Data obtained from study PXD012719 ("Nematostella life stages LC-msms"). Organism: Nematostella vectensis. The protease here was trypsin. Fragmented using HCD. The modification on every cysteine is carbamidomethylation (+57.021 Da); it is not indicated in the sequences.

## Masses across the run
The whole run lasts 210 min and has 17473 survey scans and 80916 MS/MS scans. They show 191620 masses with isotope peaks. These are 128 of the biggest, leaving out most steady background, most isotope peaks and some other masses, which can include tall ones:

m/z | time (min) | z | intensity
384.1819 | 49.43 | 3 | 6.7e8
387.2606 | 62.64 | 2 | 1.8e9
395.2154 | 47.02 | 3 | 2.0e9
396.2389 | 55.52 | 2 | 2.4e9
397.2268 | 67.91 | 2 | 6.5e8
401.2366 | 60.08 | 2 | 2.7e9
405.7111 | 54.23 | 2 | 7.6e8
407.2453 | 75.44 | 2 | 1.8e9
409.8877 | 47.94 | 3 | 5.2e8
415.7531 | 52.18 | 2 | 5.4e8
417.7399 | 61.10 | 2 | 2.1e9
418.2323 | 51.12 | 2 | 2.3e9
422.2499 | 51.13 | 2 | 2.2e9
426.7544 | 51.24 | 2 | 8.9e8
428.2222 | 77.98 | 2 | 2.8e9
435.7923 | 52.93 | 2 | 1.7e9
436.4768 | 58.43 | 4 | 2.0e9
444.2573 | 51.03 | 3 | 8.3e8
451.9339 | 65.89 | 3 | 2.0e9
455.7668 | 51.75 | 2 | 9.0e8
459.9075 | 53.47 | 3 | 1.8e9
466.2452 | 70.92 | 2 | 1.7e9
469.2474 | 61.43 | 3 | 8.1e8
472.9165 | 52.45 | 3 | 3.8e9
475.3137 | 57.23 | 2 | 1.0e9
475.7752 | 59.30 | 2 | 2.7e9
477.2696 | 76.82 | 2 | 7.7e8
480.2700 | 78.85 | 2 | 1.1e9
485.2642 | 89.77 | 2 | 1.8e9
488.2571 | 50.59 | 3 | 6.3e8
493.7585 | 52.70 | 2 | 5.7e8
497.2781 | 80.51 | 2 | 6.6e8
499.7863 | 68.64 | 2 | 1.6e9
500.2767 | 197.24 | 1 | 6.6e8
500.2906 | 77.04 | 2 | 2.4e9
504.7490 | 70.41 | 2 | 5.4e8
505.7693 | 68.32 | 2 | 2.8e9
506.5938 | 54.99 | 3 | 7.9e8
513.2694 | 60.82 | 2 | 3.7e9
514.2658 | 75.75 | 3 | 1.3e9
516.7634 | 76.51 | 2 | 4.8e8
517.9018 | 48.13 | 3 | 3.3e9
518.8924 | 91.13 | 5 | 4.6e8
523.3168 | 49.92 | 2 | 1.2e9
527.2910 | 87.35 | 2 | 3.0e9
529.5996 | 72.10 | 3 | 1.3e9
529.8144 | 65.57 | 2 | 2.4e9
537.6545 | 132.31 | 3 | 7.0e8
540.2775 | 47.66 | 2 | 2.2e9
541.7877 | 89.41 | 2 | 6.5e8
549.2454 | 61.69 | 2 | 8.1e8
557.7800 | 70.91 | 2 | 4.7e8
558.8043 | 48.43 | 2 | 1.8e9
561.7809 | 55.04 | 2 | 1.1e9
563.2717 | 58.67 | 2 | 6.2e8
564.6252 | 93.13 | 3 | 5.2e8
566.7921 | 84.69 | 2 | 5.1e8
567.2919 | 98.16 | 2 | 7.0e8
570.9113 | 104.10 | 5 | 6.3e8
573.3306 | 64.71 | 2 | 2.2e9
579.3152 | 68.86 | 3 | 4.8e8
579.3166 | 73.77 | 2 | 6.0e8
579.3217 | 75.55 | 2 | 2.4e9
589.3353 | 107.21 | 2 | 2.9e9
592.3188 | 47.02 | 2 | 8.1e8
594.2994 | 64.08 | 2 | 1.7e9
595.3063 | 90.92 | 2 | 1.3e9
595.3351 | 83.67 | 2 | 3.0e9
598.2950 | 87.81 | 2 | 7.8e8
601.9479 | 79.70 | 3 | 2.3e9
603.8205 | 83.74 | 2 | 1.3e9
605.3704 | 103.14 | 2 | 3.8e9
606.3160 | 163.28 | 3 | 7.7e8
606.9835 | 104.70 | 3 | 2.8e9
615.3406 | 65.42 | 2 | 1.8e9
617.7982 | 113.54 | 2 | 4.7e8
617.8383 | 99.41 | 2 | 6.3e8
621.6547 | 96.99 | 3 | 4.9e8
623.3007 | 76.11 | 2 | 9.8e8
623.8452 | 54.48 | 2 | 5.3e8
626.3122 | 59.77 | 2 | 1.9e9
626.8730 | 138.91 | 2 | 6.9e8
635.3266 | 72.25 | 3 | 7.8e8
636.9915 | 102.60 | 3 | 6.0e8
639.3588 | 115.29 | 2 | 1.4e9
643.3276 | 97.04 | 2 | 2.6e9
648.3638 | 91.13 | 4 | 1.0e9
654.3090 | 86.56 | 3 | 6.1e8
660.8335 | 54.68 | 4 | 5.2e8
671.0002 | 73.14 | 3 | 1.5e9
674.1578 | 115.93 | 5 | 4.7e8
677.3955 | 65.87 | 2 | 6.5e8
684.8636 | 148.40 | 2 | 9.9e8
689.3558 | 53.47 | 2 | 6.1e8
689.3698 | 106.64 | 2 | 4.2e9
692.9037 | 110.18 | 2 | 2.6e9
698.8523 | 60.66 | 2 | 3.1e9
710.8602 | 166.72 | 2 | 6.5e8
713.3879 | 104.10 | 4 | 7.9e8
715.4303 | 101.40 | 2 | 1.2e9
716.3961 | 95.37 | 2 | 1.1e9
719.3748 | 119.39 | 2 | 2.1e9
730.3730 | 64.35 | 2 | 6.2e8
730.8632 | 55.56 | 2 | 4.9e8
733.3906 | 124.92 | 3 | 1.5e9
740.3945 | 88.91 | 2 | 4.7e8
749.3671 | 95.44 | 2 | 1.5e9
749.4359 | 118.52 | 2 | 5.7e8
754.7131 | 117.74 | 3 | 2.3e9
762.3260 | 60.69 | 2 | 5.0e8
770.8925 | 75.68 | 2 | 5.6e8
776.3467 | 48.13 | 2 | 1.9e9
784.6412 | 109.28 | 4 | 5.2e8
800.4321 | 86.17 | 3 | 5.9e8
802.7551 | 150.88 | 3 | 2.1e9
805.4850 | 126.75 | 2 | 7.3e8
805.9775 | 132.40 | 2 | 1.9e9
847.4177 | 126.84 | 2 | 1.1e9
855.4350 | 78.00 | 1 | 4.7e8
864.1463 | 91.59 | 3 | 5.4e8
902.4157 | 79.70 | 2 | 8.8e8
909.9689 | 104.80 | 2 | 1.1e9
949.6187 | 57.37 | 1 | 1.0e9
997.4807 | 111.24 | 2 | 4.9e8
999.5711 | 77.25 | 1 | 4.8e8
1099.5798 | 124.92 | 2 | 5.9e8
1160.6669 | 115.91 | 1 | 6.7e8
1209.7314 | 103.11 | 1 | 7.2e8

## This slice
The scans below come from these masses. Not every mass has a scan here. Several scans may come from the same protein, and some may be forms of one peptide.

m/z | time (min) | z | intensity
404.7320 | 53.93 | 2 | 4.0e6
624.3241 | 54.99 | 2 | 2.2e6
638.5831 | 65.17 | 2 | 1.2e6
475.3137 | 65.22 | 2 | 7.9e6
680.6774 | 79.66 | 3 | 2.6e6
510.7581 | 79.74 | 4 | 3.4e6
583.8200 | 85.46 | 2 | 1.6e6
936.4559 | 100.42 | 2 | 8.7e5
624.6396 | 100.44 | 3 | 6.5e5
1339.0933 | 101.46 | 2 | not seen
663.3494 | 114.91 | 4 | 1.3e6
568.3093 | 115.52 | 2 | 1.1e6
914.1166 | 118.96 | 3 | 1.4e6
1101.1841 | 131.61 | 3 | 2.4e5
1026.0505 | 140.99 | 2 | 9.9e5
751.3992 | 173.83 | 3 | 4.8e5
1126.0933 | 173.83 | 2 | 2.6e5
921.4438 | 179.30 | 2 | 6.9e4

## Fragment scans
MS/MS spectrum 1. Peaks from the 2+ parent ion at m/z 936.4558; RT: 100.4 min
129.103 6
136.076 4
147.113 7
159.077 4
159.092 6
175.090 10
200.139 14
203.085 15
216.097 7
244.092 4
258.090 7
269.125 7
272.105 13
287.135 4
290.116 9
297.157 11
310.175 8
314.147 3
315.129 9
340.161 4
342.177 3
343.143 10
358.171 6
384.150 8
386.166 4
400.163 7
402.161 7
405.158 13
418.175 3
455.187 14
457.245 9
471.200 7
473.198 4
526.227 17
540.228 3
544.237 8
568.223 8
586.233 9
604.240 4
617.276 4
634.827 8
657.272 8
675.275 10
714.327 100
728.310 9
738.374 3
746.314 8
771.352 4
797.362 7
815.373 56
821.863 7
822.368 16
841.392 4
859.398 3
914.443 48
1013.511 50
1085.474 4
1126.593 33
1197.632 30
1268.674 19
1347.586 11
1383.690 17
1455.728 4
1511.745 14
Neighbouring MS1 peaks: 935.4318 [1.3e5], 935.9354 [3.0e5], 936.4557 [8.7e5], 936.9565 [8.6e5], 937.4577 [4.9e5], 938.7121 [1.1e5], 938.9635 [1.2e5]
Match: MASAGADAALVVTPCFYK (0.99)
Protein: 4-hydroxy-2-oxoglutarate aldolase, mitochondrial (NEMVEDRAFT_v1g82674, A7RIM3)
Fragment assignments:
y1-H2O	129.103
immonium Y	136.076
y1	147.113
int AS	159.077
a2	175.090
b2	203.085
int SAG	216.097
int GAD	244.092
int PC	258.090
b3-H2O	272.105
int ASAG	287.135
b3	290.116
y2	310.175
int AGAD	315.129
b4-H2O	343.143
b5-H2O	400.163
int PCF	405.158
b5	418.175
y3	457.245
b6-H2O	471.200
int PCFY	568.223
b7-H2O	586.233
b7	604.240
y4	617.276
b8-H2O	657.272
b8	675.275
y5	714.327
b9-H2O	728.310
b9	746.314
y6-H2O	797.362
y6	815.373
b10-H2O	841.392
b10	859.398
y7	914.443
y8	1013.511
y9	1126.593
y10	1197.632
y11	1268.674
y12	1383.690
y14	1511.745

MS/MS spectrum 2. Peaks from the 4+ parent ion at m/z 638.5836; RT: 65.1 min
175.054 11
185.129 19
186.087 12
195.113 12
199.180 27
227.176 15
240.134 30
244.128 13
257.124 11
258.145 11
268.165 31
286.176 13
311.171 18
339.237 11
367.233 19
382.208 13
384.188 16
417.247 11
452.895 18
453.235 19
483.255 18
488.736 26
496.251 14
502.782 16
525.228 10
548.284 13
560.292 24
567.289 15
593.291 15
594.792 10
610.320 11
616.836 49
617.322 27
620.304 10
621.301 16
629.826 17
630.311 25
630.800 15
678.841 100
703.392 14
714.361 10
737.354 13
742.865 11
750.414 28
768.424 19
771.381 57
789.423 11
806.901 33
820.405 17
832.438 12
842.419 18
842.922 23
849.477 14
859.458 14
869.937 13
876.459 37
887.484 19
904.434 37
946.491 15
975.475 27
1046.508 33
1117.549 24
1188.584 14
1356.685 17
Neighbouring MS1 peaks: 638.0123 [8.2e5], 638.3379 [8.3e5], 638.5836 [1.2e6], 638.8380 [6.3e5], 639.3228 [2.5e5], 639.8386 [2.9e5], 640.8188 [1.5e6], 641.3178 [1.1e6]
Match: LATVPTGGAVAAGGAPAAAAAGGDAKAEEK as its M+1 isotope (0.99)
Protein: Large ribosomal subunit protein P2 (NEMVEDRAFT_v1g160310, A7RLY2)
Fragment assignments:
b2	185.129
int GGA	186.087
int APA	240.134
int AAGG	257.124
y2-H2O	258.145
b3-H2O	268.165
b3	286.176
int APAA	311.171
b4-H2O	367.233
int PAAAA	382.208
int PTGGA	384.188
y15(3+)	452.895
int PTGGAV	483.255
y13(2+)	594.792
y14-H2O(2+)	621.301
y14(2+)	630.311
y15(2+)	678.841
y16(2+)	714.361
y17(2+)	742.865
b9-H2O	750.414
b9	768.424
y18(2+)	771.381
y19(2+)	806.901
y20(2+)	842.419
y20(2+) M+1	842.922
b10-H2O	849.477
y9	904.434
y10	975.475
y11	1046.508
y12	1117.549
y13	1188.584
y15	1356.685

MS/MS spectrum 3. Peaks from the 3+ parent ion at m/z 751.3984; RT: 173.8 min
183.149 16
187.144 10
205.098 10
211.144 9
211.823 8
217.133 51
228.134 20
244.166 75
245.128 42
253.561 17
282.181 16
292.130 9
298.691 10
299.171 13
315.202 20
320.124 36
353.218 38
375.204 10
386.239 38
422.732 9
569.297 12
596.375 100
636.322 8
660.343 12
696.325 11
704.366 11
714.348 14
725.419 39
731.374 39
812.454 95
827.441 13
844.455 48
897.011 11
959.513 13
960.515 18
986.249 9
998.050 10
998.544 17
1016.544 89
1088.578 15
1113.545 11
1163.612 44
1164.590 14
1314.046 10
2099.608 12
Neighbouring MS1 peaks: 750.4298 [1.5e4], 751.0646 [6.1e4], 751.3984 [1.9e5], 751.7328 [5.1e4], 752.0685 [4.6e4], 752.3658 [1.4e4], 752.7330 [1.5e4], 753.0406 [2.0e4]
Match: N(deam)GFINLALPFFGFSEPIAAPK as its M+1 isotope (0.90)
Protein: E1 ubiquitin-activating enzyme (NEMVEDRAFT_v1g129964, A7SSG6)
Fragment assignments:
int LP-CO	183.149
int GF	205.098
int LP	211.144
int PF-CO	217.133
int IN	228.134
y2	244.166
int PF	245.128
int ALP	282.181
a3	292.130
y6(2+)	298.691
int NLA	299.171
y3	315.202
b3	320.124
int PIAA	353.218
int FIN	375.204
y4	386.239
y6	596.375
b6	660.343
y13(2+)	704.366
b7-NH3	714.348
y7	725.419
b7	731.374
y8	812.454
b8-NH3	827.441
b8	844.455
y9	959.513
y9 M+1	960.515
y10-H2O	998.544
y10	1016.544
b10	1088.578
y11	1163.612

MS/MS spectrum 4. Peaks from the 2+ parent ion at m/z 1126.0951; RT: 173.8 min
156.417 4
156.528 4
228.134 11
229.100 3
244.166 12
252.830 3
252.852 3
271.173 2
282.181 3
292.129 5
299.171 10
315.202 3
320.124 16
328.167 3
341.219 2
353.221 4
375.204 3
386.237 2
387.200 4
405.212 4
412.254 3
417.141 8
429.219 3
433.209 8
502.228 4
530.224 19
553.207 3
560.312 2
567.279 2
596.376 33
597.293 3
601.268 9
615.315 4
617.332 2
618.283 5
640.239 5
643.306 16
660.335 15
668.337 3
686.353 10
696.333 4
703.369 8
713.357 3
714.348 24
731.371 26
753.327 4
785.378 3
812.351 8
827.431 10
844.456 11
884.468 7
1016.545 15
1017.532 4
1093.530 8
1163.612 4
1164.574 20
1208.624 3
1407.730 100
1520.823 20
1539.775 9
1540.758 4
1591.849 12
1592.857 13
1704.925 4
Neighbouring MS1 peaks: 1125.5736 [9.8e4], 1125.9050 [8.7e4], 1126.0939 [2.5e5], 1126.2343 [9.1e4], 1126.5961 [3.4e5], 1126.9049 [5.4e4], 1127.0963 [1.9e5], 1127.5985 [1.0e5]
Match: N(deam)GFINLALPFFGFSEPIAAPK (0.65)
Protein: E1 ubiquitin-activating enzyme (NEMVEDRAFT_v1g129964, A7SSG6), if the peptide is right
Fragment assignments:
int IN	228.134
y2	244.166
int ALP	282.181
a3	292.129
int NLA	299.171
y3	315.202
b3	320.124
int INL	341.219
int PIAA	353.221
int FIN	375.204
y4	386.237
a4	405.212
int INLA	412.254
b4	433.209
b5-NH3	530.224
y6	596.376
b6-NH3	643.306
b6	660.335
b7-H2O	713.357
b7-NH3	714.348
b7	731.371
b8-NH3	827.431
b8	844.456
y10	1016.545
y11	1163.612
y13	1407.730
y14	1520.823
y15	1591.849
y15 M+1	1592.857
y16	1704.925

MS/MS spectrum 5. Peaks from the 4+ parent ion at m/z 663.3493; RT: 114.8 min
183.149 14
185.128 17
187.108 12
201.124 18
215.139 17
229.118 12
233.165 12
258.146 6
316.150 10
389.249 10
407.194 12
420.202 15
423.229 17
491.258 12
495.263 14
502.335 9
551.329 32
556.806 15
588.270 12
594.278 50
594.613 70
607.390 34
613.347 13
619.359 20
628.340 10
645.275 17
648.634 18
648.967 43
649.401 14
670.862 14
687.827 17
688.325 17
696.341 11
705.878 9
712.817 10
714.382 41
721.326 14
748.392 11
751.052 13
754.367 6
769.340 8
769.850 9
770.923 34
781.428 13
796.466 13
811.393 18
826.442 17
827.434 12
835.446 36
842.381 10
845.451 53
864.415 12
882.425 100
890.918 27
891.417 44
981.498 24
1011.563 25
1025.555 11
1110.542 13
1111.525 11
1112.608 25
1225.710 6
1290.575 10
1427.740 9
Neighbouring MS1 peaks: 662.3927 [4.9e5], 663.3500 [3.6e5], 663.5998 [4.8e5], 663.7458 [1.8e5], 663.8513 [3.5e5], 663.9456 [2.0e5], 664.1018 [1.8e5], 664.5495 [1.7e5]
Match: SVTLHDTGAVELSDLTSQFFLNKK (0.99)
Protein: E1 ubiquitin-activating enzyme (NEMVEDRAFT_v1g129964, A7SSG6)
Fragment assignments:
b2	187.108
int LSD	316.150
y3	389.249
b10(2+)	491.258
y4	502.335
y9(2+)	556.806
y10(2+)	613.347
y5	649.401
y11(2+)	670.862
y12-NH3(2+)	705.878
y12(2+)	714.382
b7	754.367
y13(2+)	770.923
y6	796.466
b8	811.393
y14-H2O(2+)	826.442
y14(2+)	835.446
b9-H2O	864.415
b9	882.425
b10	981.498
y8	1011.563
b11	1110.542
y9	1112.608
y10	1225.710
y12	1427.740

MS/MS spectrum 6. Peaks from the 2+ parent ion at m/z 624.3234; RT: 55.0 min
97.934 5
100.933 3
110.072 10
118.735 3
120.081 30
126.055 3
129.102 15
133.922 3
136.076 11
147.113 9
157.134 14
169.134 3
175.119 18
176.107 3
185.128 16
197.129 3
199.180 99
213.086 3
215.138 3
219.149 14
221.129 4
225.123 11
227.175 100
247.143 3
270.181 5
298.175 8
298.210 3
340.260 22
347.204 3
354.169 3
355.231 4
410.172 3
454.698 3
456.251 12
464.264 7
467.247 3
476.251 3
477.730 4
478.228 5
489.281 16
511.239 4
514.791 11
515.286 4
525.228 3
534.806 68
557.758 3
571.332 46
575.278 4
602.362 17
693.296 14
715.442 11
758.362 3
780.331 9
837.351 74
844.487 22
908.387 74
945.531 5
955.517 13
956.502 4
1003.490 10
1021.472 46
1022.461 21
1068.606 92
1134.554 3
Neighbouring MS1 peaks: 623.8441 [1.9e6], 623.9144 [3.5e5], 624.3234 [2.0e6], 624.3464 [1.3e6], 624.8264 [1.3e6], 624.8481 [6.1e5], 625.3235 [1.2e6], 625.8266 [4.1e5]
Match: LIIAGSGCEATR (0.99)
Protein: 4-hydroxy-2-oxoglutarate aldolase, mitochondrial (NEMVEDRAFT_v1g82674, A7RIM3)
Fragment assignments:
int IA-CO	157.134
y1	175.119
int IA	185.128
a2	199.180
b2	227.175
int IIA	298.210
b3	340.260
y3	347.204
int IIAG	355.231
y8-H2O(2+)	410.172
y9(2+)	454.698
y4	476.251
y10(2+)	511.239
y6	693.296
y7	780.331
y8	837.351
y9	908.387
y10	1021.472
y11	1134.554

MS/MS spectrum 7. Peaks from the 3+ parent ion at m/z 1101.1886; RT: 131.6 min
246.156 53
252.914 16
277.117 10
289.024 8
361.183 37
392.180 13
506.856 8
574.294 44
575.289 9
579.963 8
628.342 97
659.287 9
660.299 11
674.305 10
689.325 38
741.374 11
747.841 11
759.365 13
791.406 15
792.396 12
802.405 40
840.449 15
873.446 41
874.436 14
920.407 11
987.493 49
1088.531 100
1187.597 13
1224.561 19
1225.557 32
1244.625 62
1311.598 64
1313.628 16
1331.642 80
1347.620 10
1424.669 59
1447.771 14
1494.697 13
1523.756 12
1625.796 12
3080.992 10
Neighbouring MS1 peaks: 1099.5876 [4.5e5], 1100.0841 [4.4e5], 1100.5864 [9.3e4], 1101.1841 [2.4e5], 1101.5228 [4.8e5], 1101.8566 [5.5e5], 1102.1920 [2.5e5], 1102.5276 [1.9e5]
Match: VGPETEKVYNDDFFESLSGVTNALDNVDAR (0.99)
Protein: E1 ubiquitin-activating enzyme (NEMVEDRAFT_v1g129964, A7SSG6)
Fragment assignments:
y2	246.156
int FE	277.117
y3	361.183
y5	574.294
b12(2+)	674.305
y6	689.325
b7	741.374
b13(2+)	747.841
y7	802.405
b8	840.449
y8	873.446
b16-H2O(2+)	920.407
y9	987.493
y10	1088.531
y11	1187.597
y12	1244.625
y13-H2O	1313.628
y13	1331.642
b12	1347.620
b13	1494.697

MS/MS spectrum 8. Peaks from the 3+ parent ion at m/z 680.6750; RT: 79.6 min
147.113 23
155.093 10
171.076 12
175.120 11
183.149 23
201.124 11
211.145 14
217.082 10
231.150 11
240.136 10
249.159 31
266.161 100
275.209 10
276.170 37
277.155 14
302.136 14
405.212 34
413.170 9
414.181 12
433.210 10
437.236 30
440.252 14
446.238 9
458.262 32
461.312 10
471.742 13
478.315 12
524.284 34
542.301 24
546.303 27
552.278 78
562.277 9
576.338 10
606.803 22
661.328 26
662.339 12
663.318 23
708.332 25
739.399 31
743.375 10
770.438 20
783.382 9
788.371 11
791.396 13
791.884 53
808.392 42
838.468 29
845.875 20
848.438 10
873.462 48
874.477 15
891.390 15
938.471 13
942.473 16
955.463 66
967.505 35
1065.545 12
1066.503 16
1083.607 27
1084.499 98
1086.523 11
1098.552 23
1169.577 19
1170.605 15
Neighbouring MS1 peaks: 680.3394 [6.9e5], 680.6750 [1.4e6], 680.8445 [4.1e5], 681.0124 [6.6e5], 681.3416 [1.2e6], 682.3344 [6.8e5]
Match: TDKLPGMQAMEVYDSVKK (0.99)
Protein: E1 ubiquitin-activating enzyme (NEMVEDRAFT_v1g129964, A7SSG6)
Fragment assignments:
y1	147.113
b2	217.082
y2	275.209
int DSV	302.136
int PGMQ	414.181
b4-H2O	440.252
b4	458.262
y4	461.312
b9(2+)	471.742
y5	576.338
y6	739.399
b7	743.375
y14-NH3(2+)	783.382
y14(2+)	791.884
y7	838.468
y15(2+)	848.438
b9	942.473
y8	967.505
y9	1098.552
y10	1169.577

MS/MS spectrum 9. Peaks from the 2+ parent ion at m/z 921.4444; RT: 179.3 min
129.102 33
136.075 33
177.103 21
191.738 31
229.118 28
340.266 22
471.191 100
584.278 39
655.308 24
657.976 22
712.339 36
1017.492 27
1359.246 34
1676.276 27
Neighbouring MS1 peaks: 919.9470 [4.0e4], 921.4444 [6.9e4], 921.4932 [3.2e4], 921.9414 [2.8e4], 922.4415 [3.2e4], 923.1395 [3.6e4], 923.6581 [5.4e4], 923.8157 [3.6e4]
Match: (pyro)-QMLDIAGIFKEFEGFGG (0.90)
Protein: 4-hydroxy-2-oxoglutarate aldolase, mitochondrial (NEMVEDRAFT_v1g82674, A7RIM3)
Fragment assignments:
int LD	229.118
b4	471.191
b5	584.278
b6	655.308
b7	712.339

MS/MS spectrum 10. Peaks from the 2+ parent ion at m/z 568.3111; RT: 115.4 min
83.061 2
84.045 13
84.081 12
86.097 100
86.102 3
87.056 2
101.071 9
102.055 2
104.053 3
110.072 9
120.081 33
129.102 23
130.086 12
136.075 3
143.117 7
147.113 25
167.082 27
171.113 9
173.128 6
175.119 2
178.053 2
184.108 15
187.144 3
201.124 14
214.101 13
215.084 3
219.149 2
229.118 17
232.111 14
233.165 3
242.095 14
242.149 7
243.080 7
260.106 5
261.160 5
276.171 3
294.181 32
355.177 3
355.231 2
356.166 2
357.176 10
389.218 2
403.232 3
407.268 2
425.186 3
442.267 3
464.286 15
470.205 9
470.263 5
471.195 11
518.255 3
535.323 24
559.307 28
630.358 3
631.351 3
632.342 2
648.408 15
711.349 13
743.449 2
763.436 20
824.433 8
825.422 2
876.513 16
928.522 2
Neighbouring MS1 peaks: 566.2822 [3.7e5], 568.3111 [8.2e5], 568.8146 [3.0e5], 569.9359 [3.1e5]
Match: QMLDIAGIFK (0.99)
Protein: 4-hydroxy-2-oxoglutarate aldolase, mitochondrial (NEMVEDRAFT_v1g82674, A7RIM3)
Fragment assignments:
immonium Q-NH3	84.045
immonium K-NH3	84.081
immonium L/I	86.097
a1	101.071
immonium M	104.053
immonium F	120.081
y1-H2O	129.102
y1-NH3	130.086
int GI-CO	143.117
y1	147.113
int GI	171.113
int LD-CO	201.124
int LD	229.118
a2	232.111
int IF-CO	233.165
b2-H2O	242.095
int IAG	242.149
b2-NH3	243.080
b2	260.106
int IF	261.160
y2-H2O	276.171
y2	294.181
b3-H2O	355.177
int IAGI	355.231
b3-NH3	356.166
int DIAG	357.176
int AGIF	389.218
y3	407.268
y4	464.286
b4-H2O	470.205
b4-NH3	471.195
y5	535.323
precursor-H2O(2+)	559.307
y6	648.408
b7-H2O	711.349
y7	763.436
b8-H2O	824.433
b8-NH3	825.422
y8	876.513

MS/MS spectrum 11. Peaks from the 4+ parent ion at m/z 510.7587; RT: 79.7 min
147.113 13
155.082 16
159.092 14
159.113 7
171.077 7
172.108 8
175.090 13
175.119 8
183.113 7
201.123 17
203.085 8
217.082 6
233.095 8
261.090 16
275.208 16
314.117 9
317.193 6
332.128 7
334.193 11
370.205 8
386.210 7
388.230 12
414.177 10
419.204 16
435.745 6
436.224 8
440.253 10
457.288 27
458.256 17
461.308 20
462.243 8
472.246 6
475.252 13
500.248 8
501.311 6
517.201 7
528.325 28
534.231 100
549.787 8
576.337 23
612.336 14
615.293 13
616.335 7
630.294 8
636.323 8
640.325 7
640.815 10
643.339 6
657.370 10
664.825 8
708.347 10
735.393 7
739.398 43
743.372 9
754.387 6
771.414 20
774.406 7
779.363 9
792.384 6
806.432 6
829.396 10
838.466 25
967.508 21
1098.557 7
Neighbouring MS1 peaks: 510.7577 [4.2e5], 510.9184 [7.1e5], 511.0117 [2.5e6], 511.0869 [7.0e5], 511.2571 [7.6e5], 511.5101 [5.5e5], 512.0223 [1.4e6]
The same neutral mass as scan 8, at another charge and at about the same time. The peaks in common include that scan's y1, y2, y4, y5, y6, y7, y8 and y9.
Match: TDKLPGMQAMEVYDSVKK (0.99)
Protein: E1 ubiquitin-activating enzyme (NEMVEDRAFT_v1g129964, A7SSG6)
Fragment assignments:
y1	147.113
b2	217.082
y2	275.208
int AME-H2O	314.117
int AME	332.128
y6(2+)	370.205
b8(2+)	436.224
b4-H2O	440.253
b4	458.256
y4	461.308
y8-H2O(2+)	475.252
y9(2+)	549.787
y5	576.337
b6	612.336
y11-H2O(2+)	640.325
y11-NH3(2+)	640.815
y6	739.398
b7	743.372
y7	838.466
y8	967.508
y9	1098.557

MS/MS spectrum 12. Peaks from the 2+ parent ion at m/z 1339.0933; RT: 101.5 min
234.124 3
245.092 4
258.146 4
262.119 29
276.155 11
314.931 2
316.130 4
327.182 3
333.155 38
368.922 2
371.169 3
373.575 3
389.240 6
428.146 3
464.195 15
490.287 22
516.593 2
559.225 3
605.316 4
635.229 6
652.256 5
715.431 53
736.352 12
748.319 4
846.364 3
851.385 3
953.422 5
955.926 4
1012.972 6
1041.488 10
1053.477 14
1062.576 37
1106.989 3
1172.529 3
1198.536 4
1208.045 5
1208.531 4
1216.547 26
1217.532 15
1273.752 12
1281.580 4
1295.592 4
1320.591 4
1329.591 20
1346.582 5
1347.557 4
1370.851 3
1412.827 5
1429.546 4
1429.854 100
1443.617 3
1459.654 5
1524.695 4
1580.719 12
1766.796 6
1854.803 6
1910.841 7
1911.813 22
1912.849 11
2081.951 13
Match: NFAMMGLGSGEGGHIYTTDMDTIEK as its M+2 isotope (0.99)
Protein: E1 ubiquitin-activating enzyme (NEMVEDRAFT_v1g129964, A7SSG6)
Fragment assignments:
a2	234.124
b2-NH3	245.092
y2-H2O	258.146
b2	262.119
y2	276.155
b3-NH3	316.130
b3	333.155
y3	389.240
b4	464.195
y4	490.287
y5	605.316
b6-NH3	635.229
b6	652.256
y6	736.352
b7-NH3	748.319
y7	851.385
y18(2+)	955.926
y9	1053.477
y10-H2O	1198.536
y10	1216.547
precursor-NH3(2+)	1329.591
b14	1346.582
b15	1459.654
y14	1580.719
y16	1766.796
y18	1910.841

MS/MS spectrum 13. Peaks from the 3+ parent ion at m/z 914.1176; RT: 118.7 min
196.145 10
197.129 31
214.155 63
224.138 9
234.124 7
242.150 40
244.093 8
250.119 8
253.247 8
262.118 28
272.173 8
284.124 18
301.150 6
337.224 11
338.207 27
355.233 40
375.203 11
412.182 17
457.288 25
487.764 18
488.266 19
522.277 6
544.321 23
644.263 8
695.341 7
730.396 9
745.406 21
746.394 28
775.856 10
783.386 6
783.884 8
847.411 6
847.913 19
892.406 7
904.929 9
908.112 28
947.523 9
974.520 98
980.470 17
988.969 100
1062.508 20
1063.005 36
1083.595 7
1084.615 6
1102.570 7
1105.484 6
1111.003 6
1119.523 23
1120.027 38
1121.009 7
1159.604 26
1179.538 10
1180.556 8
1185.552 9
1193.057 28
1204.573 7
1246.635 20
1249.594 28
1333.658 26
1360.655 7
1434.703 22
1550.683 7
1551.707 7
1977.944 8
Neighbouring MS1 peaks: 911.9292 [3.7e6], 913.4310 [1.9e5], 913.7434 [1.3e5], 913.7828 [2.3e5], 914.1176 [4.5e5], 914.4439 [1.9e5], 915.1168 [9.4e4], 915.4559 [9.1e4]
Match: QLLFNFPADQMTSSGQPFWSGPKR as its M+1 isotope (0.99)
Protein: E1 ubiquitin-activating enzyme (NEMVEDRAFT_v1g129964, A7SSG6)
Fragment assignments:
a2	214.155
b2-H2O	224.138
int FN-CO	234.124
b2	242.150
int DQ	244.093
int FN	262.118
int PAD	284.124
b3-H2O	337.224
b3-NH3	338.207
b3	355.233
int LFN	375.203
int PADQ	412.182
y4	457.288
y8(2+)	487.764
y8(2+) M+1	488.266
y5	544.321
y6	730.396
b6-H2O	745.406
b6-NH3	746.394
y14(2+)	783.386
y14(2+) M+1	783.884
y15(2+)	847.411
y15(2+) M+1	847.913
y16(2+)	904.929
precursor-NH3(3+)	908.112
y8	974.520
y18(2+)	988.969
y19(2+)	1062.508
y19(2+) M+1	1063.005
y9	1102.570
y20-NH3(2+)	1111.003
y20(2+)	1119.523
y20(2+) M+1	1120.027
y10	1159.604
y21(2+)	1193.057
y11	1246.635
y22(2+)	1249.594
y12	1333.658
y13	1434.703

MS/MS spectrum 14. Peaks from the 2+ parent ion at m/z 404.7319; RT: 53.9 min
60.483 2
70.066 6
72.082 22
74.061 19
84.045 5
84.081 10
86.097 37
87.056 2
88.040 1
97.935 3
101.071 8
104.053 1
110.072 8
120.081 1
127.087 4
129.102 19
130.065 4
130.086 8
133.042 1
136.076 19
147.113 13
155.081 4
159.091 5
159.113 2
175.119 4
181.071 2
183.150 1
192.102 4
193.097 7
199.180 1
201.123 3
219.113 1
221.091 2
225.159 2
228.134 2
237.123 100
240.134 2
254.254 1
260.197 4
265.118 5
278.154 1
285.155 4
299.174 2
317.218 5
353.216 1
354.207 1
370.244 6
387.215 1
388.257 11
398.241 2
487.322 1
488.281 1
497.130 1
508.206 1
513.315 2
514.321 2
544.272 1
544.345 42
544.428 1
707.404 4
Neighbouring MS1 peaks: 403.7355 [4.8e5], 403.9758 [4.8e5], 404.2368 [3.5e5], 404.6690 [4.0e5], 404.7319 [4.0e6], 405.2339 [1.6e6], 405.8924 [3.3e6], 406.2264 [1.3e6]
Match: TYGVAGLK (0.99)
Protein: 4-hydroxy-2-oxoglutarate aldolase, mitochondrial (NEMVEDRAFT_v1g82674, A7RIM3)
Fragment assignments:
immonium V	72.082
a1	74.061
immonium K-NH3	84.081
immonium L/I	86.097
y1-H2O	129.102
y1-NH3	130.086
immonium Y	136.076
y1	147.113
int YG-CO	193.097
int YG	221.091
int GVA	228.134
a2	237.123
y2	260.197
b2	265.118
int GVAG	285.155
y3	317.218
y7(2+)	354.207
y4-H2O	370.244
y4	388.257
y5	487.322
y6	544.345
y7	707.404

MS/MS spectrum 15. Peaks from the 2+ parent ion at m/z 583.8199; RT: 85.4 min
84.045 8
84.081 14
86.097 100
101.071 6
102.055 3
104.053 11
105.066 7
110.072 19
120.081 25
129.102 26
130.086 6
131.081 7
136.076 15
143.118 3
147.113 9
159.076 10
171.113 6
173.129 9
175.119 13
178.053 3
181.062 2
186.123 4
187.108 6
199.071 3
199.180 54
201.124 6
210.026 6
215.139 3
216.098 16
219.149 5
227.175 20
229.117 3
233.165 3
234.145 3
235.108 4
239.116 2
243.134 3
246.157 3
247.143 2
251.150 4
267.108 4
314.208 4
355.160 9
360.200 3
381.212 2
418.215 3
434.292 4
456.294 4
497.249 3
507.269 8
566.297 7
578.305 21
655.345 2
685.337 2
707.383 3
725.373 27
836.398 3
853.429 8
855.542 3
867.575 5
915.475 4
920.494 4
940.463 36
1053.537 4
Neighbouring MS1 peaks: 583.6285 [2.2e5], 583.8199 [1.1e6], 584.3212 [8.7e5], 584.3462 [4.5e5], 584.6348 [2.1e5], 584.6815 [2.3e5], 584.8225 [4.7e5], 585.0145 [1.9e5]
Match: LLSQFAFNAR (0.99)
Protein: E1 ubiquitin-activating enzyme (NEMVEDRAFT_v1g129964, A7SSG6)
Fragment assignments:
immonium Q-NH3	84.045
immonium L/I	86.097
immonium Q	101.071
immonium F	120.081
int LS-CO	173.129
y1	175.119
a2	199.180
int LS	201.124
int SQ	216.098
b2	227.175
y2	246.157
b3	314.208
y3	360.200
y4	507.269
y5	578.305
y6	725.373
y7-NH3	836.398
y7	853.429
y8	940.463

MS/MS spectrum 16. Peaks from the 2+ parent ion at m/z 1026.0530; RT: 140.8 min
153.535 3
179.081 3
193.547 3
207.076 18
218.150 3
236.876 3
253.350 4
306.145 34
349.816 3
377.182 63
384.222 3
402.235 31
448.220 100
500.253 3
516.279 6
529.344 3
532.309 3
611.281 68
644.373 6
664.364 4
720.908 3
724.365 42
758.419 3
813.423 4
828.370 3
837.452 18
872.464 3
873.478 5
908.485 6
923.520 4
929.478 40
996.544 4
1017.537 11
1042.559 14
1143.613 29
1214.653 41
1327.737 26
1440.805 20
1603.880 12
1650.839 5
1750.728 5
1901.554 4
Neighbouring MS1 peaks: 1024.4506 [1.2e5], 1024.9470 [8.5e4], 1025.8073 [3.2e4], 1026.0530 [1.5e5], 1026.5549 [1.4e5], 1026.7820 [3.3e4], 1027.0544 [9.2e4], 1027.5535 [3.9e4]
Match: (carb)-YVAAYLLATLGNNKNPSAK (0.90)
Protein: Large ribosomal subunit protein P2 (NEMVEDRAFT_v1g160310, A7RLY2)
Fragment assignments:
a1	179.081
b1	207.076
y2	218.150
b2	306.145
b3	377.182
y4-H2O	384.222
y4	402.235
b4	448.220
y5	516.279
b5	611.281
y6	644.373
y13(2+)	664.364
y14(2+)	720.908
b6	724.365
y7	758.419
b7	837.452
y8	872.464
y17(2+)	873.478
b8	908.485
y9	929.478
precursor-NH3(2+)	1017.537
y10	1042.559
y11	1143.613
y12	1214.653
y13	1327.737
y14	1440.805
y15	1603.880

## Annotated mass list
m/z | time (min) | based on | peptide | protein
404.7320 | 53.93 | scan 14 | TYGVAGLK | 4-hydroxy-2-oxoglutarate aldolase, mitochondrial (A7RIM3)
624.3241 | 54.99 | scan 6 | LIIAGSGCEATR | 4-hydroxy-2-oxoglutarate aldolase, mitochondrial (A7RIM3)
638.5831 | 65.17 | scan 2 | LATVPTGGAVAAGGAPAAAAAGGDAKAEEK as its M+1 isotope | Large ribosomal subunit protein P2 (A7RLY2)
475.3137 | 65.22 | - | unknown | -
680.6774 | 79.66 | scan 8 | TDKLPGMQAMEVYDSVKK | E1 ubiquitin-activating enzyme (A7SSG6)
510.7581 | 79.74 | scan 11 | TDKLPGMQAMEVYDSVKK | E1 ubiquitin-activating enzyme (A7SSG6)
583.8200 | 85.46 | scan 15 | LLSQFAFNAR | E1 ubiquitin-activating enzyme (A7SSG6)
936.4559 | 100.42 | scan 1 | MASAGADAALVVTPCFYK | 4-hydroxy-2-oxoglutarate aldolase, mitochondrial (A7RIM3)
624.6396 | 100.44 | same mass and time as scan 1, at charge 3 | MASAGADAALVVTPCFYK | 4-hydroxy-2-oxoglutarate aldolase, mitochondrial (A7RIM3)
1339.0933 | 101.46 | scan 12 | NFAMMGLGSGEGGHIYTTDMDTIEK as its M+2 isotope | E1 ubiquitin-activating enzyme (A7SSG6)
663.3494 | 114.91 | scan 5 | SVTLHDTGAVELSDLTSQFFLNKK | E1 ubiquitin-activating enzyme (A7SSG6)
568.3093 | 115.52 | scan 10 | QMLDIAGIFK | 4-hydroxy-2-oxoglutarate aldolase, mitochondrial (A7RIM3)
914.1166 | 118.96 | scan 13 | QLLFNFPADQMTSSGQPFWSGPKR as its M+1 isotope | E1 ubiquitin-activating enzyme (A7SSG6)
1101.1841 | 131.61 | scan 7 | VGPETEKVYNDDFFESLSGVTNALDNVDAR | E1 ubiquitin-activating enzyme (A7SSG6)
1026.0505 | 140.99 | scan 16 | (carb)-YVAAYLLATLGNNKNPSAK | Large ribosomal subunit protein P2 (A7RLY2)
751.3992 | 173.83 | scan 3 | N(deam)GFINLALPFFGFSEPIAAPK as its M+1 isotope | E1 ubiquitin-activating enzyme (A7SSG6)
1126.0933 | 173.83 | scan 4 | N(deam)GFINLALPFFGFSEPIAAPK (uncertain) | E1 ubiquitin-activating enzyme (A7SSG6), if the peptide is right
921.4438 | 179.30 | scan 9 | (pyro)-QMLDIAGIFKEFEGFGG | 4-hydroxy-2-oxoglutarate aldolase, mitochondrial (A7RIM3)

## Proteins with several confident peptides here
- Scans 1, 6, 9, 10 and 14: 5 peptides of 4-hydroxy-2-oxoglutarate aldolase, mitochondrial (NEMVEDRAFT_v1g82674, A7RIM3). These scans cover residues 73-84, 93-110, 250-257 and 281-297 of its 297 residues.
- Scans 2 and 16: 2 peptides of Large ribosomal subunit protein P2 (NEMVEDRAFT_v1g160310, A7RLY2). These scans cover residues 3-21 and 62-91 of its 113 residues.
- Scans 3, 5, 7, 8, 11, 12, 13 and 15: 7 peptides of E1 ubiquitin-activating enzyme (NEMVEDRAFT_v1g129964, A7SSG6). These scans cover residues 51-74, 333-342, 436-460, 502-531, 626-643, 674-697 and 873-893 of its 1007 residues. Scan 4 may belong here too.